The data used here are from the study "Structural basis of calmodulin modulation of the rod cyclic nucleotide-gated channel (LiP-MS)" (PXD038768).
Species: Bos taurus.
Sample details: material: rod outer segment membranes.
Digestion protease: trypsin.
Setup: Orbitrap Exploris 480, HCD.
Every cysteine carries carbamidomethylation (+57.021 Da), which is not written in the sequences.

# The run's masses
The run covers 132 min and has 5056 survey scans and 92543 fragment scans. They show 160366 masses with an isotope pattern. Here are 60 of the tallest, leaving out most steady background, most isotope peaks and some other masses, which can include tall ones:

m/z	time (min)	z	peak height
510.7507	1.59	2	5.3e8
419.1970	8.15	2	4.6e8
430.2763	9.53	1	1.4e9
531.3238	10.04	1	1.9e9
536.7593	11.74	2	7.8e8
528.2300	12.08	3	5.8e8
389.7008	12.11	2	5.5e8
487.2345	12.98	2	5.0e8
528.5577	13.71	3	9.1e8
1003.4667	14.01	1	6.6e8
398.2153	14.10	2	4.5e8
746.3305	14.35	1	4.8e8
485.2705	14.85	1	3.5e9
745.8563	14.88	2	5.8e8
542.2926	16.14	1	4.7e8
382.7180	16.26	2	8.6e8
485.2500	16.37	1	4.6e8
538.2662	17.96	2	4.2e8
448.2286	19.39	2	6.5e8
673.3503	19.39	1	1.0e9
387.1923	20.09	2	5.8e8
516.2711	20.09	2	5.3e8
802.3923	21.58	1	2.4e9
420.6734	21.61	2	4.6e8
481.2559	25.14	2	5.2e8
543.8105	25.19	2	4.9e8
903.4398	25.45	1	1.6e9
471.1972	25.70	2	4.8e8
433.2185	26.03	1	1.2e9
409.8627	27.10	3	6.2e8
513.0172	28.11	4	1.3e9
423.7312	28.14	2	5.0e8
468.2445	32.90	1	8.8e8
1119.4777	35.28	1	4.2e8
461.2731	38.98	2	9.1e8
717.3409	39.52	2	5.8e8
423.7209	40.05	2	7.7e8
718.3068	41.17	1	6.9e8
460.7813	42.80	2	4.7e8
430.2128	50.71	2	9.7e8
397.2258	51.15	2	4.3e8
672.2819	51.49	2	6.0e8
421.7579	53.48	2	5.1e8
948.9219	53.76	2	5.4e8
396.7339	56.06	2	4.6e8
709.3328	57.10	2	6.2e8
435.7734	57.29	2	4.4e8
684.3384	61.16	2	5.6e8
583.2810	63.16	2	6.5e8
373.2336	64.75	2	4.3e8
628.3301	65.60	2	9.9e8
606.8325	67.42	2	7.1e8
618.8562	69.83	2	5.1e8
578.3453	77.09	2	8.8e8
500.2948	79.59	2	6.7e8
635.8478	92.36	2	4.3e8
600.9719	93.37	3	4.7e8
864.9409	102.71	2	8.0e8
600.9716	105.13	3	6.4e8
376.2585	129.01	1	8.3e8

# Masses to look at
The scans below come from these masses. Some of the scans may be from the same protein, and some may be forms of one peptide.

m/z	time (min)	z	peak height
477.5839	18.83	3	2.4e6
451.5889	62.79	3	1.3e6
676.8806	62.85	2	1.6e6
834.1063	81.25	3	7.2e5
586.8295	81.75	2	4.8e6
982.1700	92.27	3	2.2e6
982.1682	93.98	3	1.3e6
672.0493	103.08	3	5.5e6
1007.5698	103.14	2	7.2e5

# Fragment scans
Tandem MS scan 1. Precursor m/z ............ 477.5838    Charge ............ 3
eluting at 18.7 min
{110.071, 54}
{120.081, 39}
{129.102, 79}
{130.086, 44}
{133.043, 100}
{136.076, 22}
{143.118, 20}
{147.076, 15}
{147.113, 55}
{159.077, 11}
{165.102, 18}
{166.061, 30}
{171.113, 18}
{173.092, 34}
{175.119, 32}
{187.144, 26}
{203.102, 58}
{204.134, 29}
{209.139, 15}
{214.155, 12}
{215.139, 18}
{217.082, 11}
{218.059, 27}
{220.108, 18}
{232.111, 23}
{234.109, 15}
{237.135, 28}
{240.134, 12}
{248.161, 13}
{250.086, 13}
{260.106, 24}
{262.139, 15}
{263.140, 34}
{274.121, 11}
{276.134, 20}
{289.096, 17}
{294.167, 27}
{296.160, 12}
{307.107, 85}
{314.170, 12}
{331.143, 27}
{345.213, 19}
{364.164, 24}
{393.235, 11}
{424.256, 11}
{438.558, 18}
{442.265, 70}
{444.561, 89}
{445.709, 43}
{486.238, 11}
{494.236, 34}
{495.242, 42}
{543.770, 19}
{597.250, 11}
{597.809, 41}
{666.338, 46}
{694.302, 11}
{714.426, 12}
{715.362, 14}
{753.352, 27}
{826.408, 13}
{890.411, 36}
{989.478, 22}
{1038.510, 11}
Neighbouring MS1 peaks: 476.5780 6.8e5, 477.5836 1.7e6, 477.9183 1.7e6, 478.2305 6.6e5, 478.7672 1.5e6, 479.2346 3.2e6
Top candidate: VHRPPEGSEPPTK (confident)
Protein: Transmembrane protein 237 (TMEM237, E1BN97)
Fragment assignments:
* 147.11 = y_1
* 248.16 = y_2
* 345.21 = y_3
* 442.27 = y_4
* 715.36 = y_7
* 1038.51 = y_10
* 597.81 = y_11 2+
* 666.34 = y_12 2+
* 444.56 = y_12 3+
* 237.14 = b_2
* 393.24 = b_3
* 989.48 = b_9
* 495.24 = b_9 2+
* 543.77 = b_10 2+
* 129.10 = y_1-H2O
* 130.09 = y_1-NH3
* 424.26 = y_4-H2O
* 486.24 = b_9-H2O 2+
* 209.14 = a_2
* 296.16 = internal-PPT
* 597.25 = internal-PPEGSE
* 110.07 = Imm-H

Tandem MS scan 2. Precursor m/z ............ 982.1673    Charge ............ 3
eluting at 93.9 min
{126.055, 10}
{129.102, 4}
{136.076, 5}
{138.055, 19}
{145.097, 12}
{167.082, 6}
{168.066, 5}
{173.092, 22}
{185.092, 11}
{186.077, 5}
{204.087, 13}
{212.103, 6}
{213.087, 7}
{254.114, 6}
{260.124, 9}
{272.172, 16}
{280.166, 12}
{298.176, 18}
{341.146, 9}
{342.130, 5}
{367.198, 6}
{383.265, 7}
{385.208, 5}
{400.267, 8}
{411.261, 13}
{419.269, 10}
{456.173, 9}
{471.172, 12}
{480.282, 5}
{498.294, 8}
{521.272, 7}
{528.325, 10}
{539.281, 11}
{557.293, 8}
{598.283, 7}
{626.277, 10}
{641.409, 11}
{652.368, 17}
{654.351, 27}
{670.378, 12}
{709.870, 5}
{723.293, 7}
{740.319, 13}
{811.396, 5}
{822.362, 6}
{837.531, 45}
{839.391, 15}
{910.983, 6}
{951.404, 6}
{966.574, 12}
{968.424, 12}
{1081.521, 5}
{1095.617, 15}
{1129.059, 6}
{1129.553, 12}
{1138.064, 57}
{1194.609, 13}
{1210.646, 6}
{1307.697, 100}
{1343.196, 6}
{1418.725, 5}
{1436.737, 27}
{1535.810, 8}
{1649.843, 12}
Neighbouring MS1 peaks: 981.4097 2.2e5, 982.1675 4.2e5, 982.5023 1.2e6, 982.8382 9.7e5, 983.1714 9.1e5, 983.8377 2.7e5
Top candidate: TASPSLLPNEN(deam)GINVEPDEEPVIQKPR (likely); or TASPSLLPN(deam)ENGINVEPDEEPVIQKPR (unlikely); or TASPSLLPNENGIN(deam)VEPDEEPVIQKPR (unlikely)
The site of the modification is ambiguous.
Protein: Transmembrane protein 237 (TMEM237, E1BN97)
Fragment assignments, taking the likeliest candidate:
* 272.17 = y_2
* 400.27 = y_3
* 528.33 = y_4
* 641.41 = y_5
* 837.53 = y_7
* 419.27 = y_7 2+
* 966.57 = y_8
* 1095.62 = y_9
* 1210.65 = y_10
* 1307.70 = y_11
* 654.35 = y_11 2+
* 1436.74 = y_12
* 1535.81 = y_13
* 1649.84 = y_14
* 1138.06 = y_20 2+
* 1194.61 = y_21 2+
* 1343.20 = y_24 2+
* 173.09 = b_2
* 260.12 = b_3
* 557.29 = b_6
* 670.38 = b_7
* 1418.73 = y_12-H2O
* 709.87 = y_12-H2O 2+
* 1129.06 = y_20-H2O 2+
* 1129.55 = y_20-NH3 2+
* 539.28 = b_6-H2O
* 652.37 = b_7-H2O
* 145.10 = a_2
* 167.08 = internal-SP-H2O
* 185.09 = internal-SP
* 212.10 = internal-PN
* 213.09 = internal-PD
* 280.17 = internal-PSL-H2O
* 298.18 = internal-PSL
* 341.15 = internal-PNE
* 342.13 = internal-EPD
* 385.21 = internal-SPSL
* 411.26 = internal-PSLL
* 456.17 = internal-PNEN(deam)
* 471.17 = internal-EPDE
* 626.28 = internal-PNEN(deam)GI

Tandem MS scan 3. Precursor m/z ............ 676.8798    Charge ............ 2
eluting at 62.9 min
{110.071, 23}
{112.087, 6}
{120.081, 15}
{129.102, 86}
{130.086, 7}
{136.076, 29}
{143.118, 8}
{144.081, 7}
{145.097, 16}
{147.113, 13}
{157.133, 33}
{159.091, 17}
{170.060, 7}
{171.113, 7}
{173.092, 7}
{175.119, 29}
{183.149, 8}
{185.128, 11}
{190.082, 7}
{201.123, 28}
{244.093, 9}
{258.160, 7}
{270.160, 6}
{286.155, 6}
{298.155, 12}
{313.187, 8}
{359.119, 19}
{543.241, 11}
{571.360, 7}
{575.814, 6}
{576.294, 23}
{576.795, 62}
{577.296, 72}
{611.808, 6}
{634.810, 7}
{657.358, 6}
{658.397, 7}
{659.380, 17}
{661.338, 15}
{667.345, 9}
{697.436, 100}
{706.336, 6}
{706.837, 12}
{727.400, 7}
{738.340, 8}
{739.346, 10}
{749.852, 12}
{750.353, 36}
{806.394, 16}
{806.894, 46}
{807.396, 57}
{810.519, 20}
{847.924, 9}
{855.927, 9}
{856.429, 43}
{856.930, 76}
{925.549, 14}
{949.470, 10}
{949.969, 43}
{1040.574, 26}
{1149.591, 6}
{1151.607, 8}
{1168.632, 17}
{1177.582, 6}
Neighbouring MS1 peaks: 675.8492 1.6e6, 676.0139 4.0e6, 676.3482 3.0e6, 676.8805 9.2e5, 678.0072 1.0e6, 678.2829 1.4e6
Top candidate: AIQDDIPLSRPK (confident)
Protein: Transmembrane protein 237 (TMEM237, E1BN97)
Fragment assignments:
* 147.11 = y_1
* 697.44 = y_6
* 810.52 = y_7
* 925.55 = y_8
* 1040.57 = y_9
* 1168.63 = y_10
* 185.13 = b_2
* 313.19 = b_3
* 543.24 = b_5
* 129.10 = y_1-H2O
* 130.09 = y_1-NH3
* 1151.61 = y_10-NH3
* 575.81 = y_10-H2O 2+
* 157.13 = a_2
* 359.12 = internal-QDD
* 112.09 = Imm-R-NH3

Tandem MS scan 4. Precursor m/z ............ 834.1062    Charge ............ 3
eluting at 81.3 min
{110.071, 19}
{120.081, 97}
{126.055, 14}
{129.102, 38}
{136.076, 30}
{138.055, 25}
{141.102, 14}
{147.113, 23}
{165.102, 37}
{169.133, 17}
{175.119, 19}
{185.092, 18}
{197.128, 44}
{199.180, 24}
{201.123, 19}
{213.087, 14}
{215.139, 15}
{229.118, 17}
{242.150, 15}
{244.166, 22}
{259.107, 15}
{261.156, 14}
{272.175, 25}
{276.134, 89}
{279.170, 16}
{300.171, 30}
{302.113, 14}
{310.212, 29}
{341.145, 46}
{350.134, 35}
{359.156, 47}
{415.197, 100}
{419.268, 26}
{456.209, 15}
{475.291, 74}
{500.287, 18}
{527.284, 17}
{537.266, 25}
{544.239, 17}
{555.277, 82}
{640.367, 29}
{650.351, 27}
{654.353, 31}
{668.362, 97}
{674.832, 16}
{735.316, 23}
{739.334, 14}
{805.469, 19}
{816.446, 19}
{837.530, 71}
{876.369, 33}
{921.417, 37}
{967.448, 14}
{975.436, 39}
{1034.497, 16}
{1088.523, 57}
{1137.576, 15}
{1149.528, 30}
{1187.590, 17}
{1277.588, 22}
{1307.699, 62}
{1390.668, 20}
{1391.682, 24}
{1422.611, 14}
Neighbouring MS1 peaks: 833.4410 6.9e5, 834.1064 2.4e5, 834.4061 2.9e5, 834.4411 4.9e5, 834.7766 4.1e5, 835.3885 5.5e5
Top candidate: LLPNENGINVEPDEEPVIQKPR (possible)
Protein: Transmembrane protein 237 (TMEM237, E1BN97), if the peptide is right
Fragment assignments:
* 175.12 = y_1
* 272.18 = y_2
* 837.53 = y_7
* 419.27 = y_7 2+
* 1307.70 = y_11
* 654.35 = y_11 2+
* 1137.58 = y_20 2+
* 199.18 = a_2

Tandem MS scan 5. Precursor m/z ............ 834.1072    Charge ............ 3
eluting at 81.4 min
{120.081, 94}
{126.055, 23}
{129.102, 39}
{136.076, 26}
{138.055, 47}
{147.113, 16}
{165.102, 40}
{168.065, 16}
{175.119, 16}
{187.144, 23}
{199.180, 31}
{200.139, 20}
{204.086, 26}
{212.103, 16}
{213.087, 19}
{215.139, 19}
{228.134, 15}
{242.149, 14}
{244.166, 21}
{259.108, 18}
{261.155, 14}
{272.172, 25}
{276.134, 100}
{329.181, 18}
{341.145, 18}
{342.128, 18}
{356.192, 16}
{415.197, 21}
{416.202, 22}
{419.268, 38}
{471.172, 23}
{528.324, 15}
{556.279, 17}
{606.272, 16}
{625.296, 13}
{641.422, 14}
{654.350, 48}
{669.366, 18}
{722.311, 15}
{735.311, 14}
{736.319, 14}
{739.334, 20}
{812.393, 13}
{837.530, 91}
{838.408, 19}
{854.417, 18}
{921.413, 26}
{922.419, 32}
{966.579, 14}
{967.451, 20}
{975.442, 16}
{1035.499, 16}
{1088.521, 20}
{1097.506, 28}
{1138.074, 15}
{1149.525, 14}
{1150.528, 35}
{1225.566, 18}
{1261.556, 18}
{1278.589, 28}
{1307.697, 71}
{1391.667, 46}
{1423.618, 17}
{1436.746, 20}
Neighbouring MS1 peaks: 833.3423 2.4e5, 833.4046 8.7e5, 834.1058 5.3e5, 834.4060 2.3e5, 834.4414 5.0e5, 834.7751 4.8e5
Top candidate: LLPNENGINVEPDEEPVIQKPR (probable)
Protein: Transmembrane protein 237 (TMEM237, E1BN97)
Fragment assignments:
* 175.12 = y_1
* 272.17 = y_2
* 528.32 = y_4
* 837.53 = y_7
* 419.27 = y_7 2+
* 966.58 = y_8
* 1307.70 = y_11
* 654.35 = y_11 2+
* 1436.75 = y_12
* 199.18 = a_2
* 341.15 = internal-PNE
* 342.13 = internal-EPD
* 471.17 = internal-EPDE
* 625.30 = internal-PNENGI

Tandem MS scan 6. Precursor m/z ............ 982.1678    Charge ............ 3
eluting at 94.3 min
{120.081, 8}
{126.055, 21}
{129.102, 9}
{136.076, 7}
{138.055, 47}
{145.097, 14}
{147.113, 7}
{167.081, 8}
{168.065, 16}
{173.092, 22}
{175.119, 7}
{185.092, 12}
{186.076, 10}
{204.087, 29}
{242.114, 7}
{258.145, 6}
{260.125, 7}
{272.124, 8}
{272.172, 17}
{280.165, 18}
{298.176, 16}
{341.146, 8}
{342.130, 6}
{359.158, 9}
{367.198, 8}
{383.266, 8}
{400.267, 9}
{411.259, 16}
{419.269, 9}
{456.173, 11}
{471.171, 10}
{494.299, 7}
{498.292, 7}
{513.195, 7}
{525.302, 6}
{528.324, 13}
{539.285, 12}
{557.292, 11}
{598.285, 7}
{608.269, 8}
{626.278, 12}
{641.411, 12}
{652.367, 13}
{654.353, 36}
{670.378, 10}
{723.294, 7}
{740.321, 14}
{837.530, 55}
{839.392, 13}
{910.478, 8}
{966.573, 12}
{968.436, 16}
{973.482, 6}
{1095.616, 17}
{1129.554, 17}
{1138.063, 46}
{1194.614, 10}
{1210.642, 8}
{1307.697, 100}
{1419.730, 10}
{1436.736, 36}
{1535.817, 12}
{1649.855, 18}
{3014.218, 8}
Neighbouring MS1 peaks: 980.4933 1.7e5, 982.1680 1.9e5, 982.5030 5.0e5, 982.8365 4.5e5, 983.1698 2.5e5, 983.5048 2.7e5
Against scan 5, this peptide measures about 444.18 Da heavier. The peaks in common include scan 5's y_2, y_4, y_7, y_7 2+, y_8, y_11, y_11 2+ and y_12.
Top candidate: TASPSLLPNEN(deam)GINVEPDEEPVIQKPR (likely); or TASPSLLPN(deam)ENGINVEPDEEPVIQKPR (unlikely)
Protein: Transmembrane protein 237 (TMEM237, E1BN97)
Fragment assignments, taking the likeliest candidate:
* 175.12 = y_1
* 272.17 = y_2
* 400.27 = y_3
* 528.32 = y_4
* 641.41 = y_5
* 837.53 = y_7
* 419.27 = y_7 2+
* 966.57 = y_8
* 1095.62 = y_9
* 1210.64 = y_10
* 1307.70 = y_11
* 654.35 = y_11 2+
* 1436.74 = y_12
* 1535.82 = y_13
* 1649.86 = y_14
* 910.48 = y_16 2+
* 1138.06 = y_20 2+
* 1194.61 = y_21 2+
* 173.09 = b_2
* 260.13 = b_3
* 557.29 = b_6
* 670.38 = b_7
* 1129.55 = y_20-NH3 2+
* 242.11 = b_3-H2O
* 539.29 = b_6-H2O
* 652.37 = b_7-H2O
* 145.10 = a_2
* 167.08 = internal-SP-H2O
* 185.09 = internal-SP
* 272.12 = internal-SPS
* 280.17 = internal-PSL-H2O
* 298.18 = internal-PSL
* 341.15 = internal-PNE
* 342.13 = internal-EPD
* 411.26 = internal-PSLL
* 456.17 = internal-PNEN(deam)
* 471.17 = internal-EPDE
* 513.20 = internal-PNEN(deam)G
* 626.28 = internal-PNEN(deam)GI

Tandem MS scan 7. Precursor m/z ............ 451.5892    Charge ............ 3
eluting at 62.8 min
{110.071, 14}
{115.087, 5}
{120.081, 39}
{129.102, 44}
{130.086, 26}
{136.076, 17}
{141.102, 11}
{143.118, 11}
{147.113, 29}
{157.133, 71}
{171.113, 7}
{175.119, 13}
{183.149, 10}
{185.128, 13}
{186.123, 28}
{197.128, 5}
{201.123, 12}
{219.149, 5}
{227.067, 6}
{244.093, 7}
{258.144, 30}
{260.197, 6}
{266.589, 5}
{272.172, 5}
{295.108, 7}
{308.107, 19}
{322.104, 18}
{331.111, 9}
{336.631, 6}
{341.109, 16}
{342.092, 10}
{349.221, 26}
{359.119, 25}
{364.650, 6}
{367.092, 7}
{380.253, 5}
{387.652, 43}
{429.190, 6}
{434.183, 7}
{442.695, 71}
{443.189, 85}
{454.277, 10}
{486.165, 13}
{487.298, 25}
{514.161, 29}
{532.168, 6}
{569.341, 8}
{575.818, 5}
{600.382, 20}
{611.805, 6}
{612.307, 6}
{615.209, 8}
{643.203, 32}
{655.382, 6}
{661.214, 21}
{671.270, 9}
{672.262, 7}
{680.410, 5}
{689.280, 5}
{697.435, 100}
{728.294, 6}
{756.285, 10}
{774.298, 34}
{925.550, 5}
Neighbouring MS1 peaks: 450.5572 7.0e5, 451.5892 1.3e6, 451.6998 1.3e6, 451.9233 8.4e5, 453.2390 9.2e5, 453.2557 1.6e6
The same neutral mass as scan 3, in a different charge state and at about the same time. The peaks in common include scan 3's b_2, y_1, y_6 and y_8.
Top candidate: AIQDDIPLSRPK (confident)
Protein: Transmembrane protein 237 (TMEM237, E1BN97)
Fragment assignments:
* 147.11 = y_1
* 487.30 = y_4
* 600.38 = y_5
* 697.44 = y_6
* 349.22 = y_6 2+
* 925.55 = y_8
* 185.13 = b_2
* 129.10 = y_1-H2O
* 130.09 = y_1-NH3
* 680.41 = y_6-NH3
* 575.82 = y_10-H2O 2+
* 157.13 = a_2
* 359.12 = internal-QDD
* 454.28 = internal-PLSR

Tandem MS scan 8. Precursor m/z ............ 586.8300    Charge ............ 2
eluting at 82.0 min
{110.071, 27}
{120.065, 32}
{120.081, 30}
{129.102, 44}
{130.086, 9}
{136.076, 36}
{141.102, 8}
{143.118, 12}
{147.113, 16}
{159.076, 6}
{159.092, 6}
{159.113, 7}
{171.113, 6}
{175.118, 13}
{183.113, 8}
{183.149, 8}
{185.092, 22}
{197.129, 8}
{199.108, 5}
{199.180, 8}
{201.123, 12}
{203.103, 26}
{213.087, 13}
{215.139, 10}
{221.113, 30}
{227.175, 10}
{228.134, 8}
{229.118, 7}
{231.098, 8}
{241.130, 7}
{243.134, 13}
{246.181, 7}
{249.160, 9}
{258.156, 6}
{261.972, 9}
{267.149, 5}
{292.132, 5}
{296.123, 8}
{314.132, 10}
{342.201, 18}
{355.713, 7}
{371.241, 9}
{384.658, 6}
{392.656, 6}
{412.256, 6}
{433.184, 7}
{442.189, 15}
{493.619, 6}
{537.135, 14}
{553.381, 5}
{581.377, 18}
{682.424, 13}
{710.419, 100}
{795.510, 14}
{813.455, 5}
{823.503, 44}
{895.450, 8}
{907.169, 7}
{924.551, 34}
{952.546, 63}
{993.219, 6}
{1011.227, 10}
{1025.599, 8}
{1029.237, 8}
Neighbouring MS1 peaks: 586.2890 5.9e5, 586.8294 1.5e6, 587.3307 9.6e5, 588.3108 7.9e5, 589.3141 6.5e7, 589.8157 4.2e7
Top candidate: TRLPLELETT (confident)
Protein: Transmembrane protein 237 (TMEM237, E1BN97)
Fragment assignments:
* 120.07 = y_1
* 221.11 = y_2
* 258.16 = b_2
* 371.24 = b_3
* 581.38 = b_5
* 710.42 = b_6
* 355.71 = b_6 2+
* 823.50 = b_7
* 412.26 = b_7 2+
* 952.55 = b_8
* 203.10 = y_2-H2O
* 241.13 = b_2-NH3
* 553.38 = a_5
* 682.42 = a_6
* 795.51 = a_7
* 924.55 = a_8

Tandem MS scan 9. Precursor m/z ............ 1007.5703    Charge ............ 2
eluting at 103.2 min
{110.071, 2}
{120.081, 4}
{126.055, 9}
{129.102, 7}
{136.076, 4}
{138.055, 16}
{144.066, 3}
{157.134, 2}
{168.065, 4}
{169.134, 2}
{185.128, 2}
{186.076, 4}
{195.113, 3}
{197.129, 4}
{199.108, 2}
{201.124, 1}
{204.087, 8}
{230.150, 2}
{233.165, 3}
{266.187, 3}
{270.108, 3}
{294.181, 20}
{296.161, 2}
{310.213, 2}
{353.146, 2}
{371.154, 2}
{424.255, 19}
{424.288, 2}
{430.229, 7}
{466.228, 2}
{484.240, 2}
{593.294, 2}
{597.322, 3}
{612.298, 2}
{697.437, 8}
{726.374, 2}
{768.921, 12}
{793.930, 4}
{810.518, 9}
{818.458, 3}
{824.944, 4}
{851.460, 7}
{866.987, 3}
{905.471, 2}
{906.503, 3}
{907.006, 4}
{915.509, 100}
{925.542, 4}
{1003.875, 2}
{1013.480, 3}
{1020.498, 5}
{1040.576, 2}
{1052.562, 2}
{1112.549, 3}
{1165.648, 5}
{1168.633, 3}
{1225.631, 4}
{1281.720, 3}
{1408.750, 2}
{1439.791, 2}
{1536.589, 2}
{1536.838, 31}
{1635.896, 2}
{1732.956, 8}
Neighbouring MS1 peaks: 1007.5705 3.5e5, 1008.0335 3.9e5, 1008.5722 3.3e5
Relative to scan 7, this peptide measures about 661.38 Da heavier. Shared peaks include that scan's b_2, y_6 and y_8.
Top candidate: ALPPVPSAIQDDIPLSRPK (confident)
Protein: Transmembrane protein 237 (TMEM237, E1BN97)
Fragment assignments:
* 697.44 = y_6
* 810.52 = y_7
* 925.54 = y_8
* 1040.58 = y_9
* 1168.63 = y_10
* 1281.72 = y_11
* 1439.79 = y_13
* 1536.84 = y_14
* 768.92 = y_14 2+
* 1635.90 = y_15
* 818.46 = y_15 2+
* 1732.96 = y_16
* 866.99 = y_16 2+
* 915.51 = y_17 2+
* 185.13 = b_2
* 129.10 = y_1-H2O
* 906.50 = y_17-H2O 2+
* 157.13 = a_2
* 169.13 = internal-PV-CO
* 195.11 = internal-PP
* 197.13 = internal-PV
* 201.12 = internal-LS
* 294.18 = internal-PPV
* 612.30 = internal-PSAIQD
* 907.01 = y_17-H2O 2+ 13C

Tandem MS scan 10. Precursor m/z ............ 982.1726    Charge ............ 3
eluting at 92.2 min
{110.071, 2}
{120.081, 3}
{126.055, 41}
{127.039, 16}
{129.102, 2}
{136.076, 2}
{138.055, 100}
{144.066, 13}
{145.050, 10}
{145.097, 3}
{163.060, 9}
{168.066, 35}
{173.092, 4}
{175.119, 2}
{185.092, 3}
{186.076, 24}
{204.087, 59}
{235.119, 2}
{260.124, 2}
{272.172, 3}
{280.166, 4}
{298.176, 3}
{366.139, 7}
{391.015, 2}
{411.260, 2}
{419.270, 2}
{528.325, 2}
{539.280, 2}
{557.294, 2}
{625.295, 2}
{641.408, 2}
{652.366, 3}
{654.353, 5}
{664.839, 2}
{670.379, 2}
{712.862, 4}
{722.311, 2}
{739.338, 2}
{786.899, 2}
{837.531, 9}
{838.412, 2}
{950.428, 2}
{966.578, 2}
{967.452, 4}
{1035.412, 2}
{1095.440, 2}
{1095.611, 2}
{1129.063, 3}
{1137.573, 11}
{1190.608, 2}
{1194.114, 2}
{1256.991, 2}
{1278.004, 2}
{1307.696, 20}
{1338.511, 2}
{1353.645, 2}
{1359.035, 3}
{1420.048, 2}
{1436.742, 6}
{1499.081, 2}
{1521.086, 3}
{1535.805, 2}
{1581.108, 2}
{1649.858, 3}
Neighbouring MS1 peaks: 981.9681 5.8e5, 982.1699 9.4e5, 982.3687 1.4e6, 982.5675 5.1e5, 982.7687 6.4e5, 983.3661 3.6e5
Top candidate: TASPSLLPNENGINVEPDEEPVIQKPR as its M+1 isotope (confident)
Protein: Transmembrane protein 237 (TMEM237, E1BN97)
Fragment assignments:
* 175.12 = y_1
* 272.17 = y_2
* 528.33 = y_4
* 641.41 = y_5
* 837.53 = y_7
* 419.27 = y_7 2+
* 966.58 = y_8
* 1095.61 = y_9
* 1307.70 = y_11
* 654.35 = y_11 2+
* 1436.74 = y_12
* 1535.81 = y_13
* 1649.86 = y_14
* 1137.57 = y_20 2+
* 1194.11 = y_21 2+
* 173.09 = b_2
* 260.12 = b_3
* 557.29 = b_6
* 670.38 = b_7
* 1129.06 = y_20-NH3 2+
* 539.28 = b_6-H2O
* 652.37 = b_7-H2O
* 145.10 = a_2

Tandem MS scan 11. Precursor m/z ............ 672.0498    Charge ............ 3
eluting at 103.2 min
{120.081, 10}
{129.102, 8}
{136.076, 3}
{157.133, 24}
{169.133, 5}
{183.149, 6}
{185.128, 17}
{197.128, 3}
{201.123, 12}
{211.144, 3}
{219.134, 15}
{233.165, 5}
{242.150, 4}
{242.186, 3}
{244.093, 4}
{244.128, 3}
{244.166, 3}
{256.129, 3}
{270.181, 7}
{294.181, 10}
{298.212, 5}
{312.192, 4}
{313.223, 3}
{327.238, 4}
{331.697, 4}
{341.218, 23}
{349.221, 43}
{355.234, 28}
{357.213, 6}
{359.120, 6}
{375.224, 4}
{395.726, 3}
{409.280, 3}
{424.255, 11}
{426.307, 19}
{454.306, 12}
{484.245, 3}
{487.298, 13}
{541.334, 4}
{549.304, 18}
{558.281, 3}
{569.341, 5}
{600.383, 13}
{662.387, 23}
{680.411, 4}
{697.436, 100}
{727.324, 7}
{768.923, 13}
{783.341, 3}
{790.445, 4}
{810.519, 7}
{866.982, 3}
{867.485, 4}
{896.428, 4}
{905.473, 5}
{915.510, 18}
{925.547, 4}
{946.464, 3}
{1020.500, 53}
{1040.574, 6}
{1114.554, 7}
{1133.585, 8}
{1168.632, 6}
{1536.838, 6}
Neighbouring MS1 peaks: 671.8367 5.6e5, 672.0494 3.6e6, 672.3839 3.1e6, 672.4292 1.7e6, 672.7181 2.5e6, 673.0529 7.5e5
The same neutral mass as scan 9, in a different charge state and at about the same time. Recurring here: scan 9's y_7, y_8, y_9, y_10, y_14, y_14 2+, y_16 2+ and y_17 2+.
Top candidate: ALPPVPSAIQDDIPLSRPK (confident)
Protein: Transmembrane protein 237 (TMEM237, E1BN97)
Fragment assignments:
* 244.17 = y_2
* 487.30 = y_4
* 600.38 = y_5
* 697.44 = y_6
* 349.22 = y_6 2+
* 810.52 = y_7
* 925.55 = y_8
* 1040.57 = y_9
* 1168.63 = y_10
* 1536.84 = y_14
* 768.92 = y_14 2+
* 866.98 = y_16 2+
* 915.51 = y_17 2+
* 185.13 = b_2
* 662.39 = b_7
* 129.10 = y_1-H2O
* 680.41 = y_6-NH3
* 157.13 = a_2
* 169.13 = internal-PV-CO
* 183.15 = internal-LP-CO
* 197.13 = internal-PV
* 201.12 = internal-LS
* 211.14 = internal-LP
* 242.15 = internal-IQ
* 244.09 = internal-QD
* 256.13 = internal-PSA
* 294.18 = internal-PPV
* 359.12 = internal-QDD
* 549.30 = internal-PPVPSA
* 867.49 = y_16 2+ 13C

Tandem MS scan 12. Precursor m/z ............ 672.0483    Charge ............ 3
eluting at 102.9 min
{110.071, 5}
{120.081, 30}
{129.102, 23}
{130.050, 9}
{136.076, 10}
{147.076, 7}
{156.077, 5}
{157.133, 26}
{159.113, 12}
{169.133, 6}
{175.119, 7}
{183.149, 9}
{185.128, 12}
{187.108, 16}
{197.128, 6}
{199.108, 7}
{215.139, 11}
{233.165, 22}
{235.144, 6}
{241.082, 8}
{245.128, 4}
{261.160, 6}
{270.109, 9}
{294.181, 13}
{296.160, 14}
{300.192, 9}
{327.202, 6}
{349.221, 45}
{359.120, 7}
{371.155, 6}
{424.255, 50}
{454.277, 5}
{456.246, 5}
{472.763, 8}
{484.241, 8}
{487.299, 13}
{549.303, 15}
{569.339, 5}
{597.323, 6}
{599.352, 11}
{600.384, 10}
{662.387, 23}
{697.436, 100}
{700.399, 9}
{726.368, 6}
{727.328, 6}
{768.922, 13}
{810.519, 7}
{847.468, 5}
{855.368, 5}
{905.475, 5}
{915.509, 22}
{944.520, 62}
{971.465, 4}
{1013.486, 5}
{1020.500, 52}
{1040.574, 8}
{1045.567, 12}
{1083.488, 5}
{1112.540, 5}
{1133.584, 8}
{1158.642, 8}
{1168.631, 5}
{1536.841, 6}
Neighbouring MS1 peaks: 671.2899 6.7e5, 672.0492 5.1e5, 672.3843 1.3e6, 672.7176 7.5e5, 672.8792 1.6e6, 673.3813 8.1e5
Same neutral mass as scan 9, in a different charge state and at about the same time. Recurring here: scan 9's b_2, y_6, y_7, y_9, y_10, y_14, y_14 2+ and y_17 2+.
Top candidate: ALPPVPSAIQDDIPLSRPK (confident)
Protein: Transmembrane protein 237 (TMEM237, E1BN97)
Fragment assignments:
* 487.30 = y_4
* 600.38 = y_5
* 697.44 = y_6
* 349.22 = y_6 2+
* 810.52 = y_7
* 1040.57 = y_9
* 1168.63 = y_10
* 1536.84 = y_14
* 768.92 = y_14 2+
* 915.51 = y_17 2+
* 185.13 = b_2
* 662.39 = b_7
* 129.10 = y_1-H2O
* 157.13 = a_2
* 294.18 = internal-PPV
* 359.12 = internal-QDD
* 454.28 = internal-PLSR
* 549.30 = internal-PPVPSA

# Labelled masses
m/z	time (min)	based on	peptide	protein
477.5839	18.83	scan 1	VHRPPEGSEPPTK	TMEM237
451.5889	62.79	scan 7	AIQDDIPLSRPK	TMEM237
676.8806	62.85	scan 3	AIQDDIPLSRPK	TMEM237
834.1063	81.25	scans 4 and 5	LLPNENGINVEPDEEPVIQKPR	TMEM237
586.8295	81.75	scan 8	TRLPLELETT	TMEM237
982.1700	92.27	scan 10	TASPSLLPNENGINVEPDEEPVIQKPR as its M+1 isotope	TMEM237
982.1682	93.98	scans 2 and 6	TASPSLLPNEN(deam)GINVEPDEEPVIQKPR (uncertain)	TMEM237
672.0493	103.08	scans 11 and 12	ALPPVPSAIQDDIPLSRPK	TMEM237
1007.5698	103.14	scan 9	ALPPVPSAIQDDIPLSRPK	TMEM237

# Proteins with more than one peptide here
- Scans 1, 2, 3, 5, 6, 7, 8, 9, 10, 11 and 12: 6 peptides of Transmembrane protein 237 (TMEM237, E1BN97). These scans cover residues 11-29, 52-64, 81-90 and 96-122 of its 400 residues. Scan 4 may belong here too.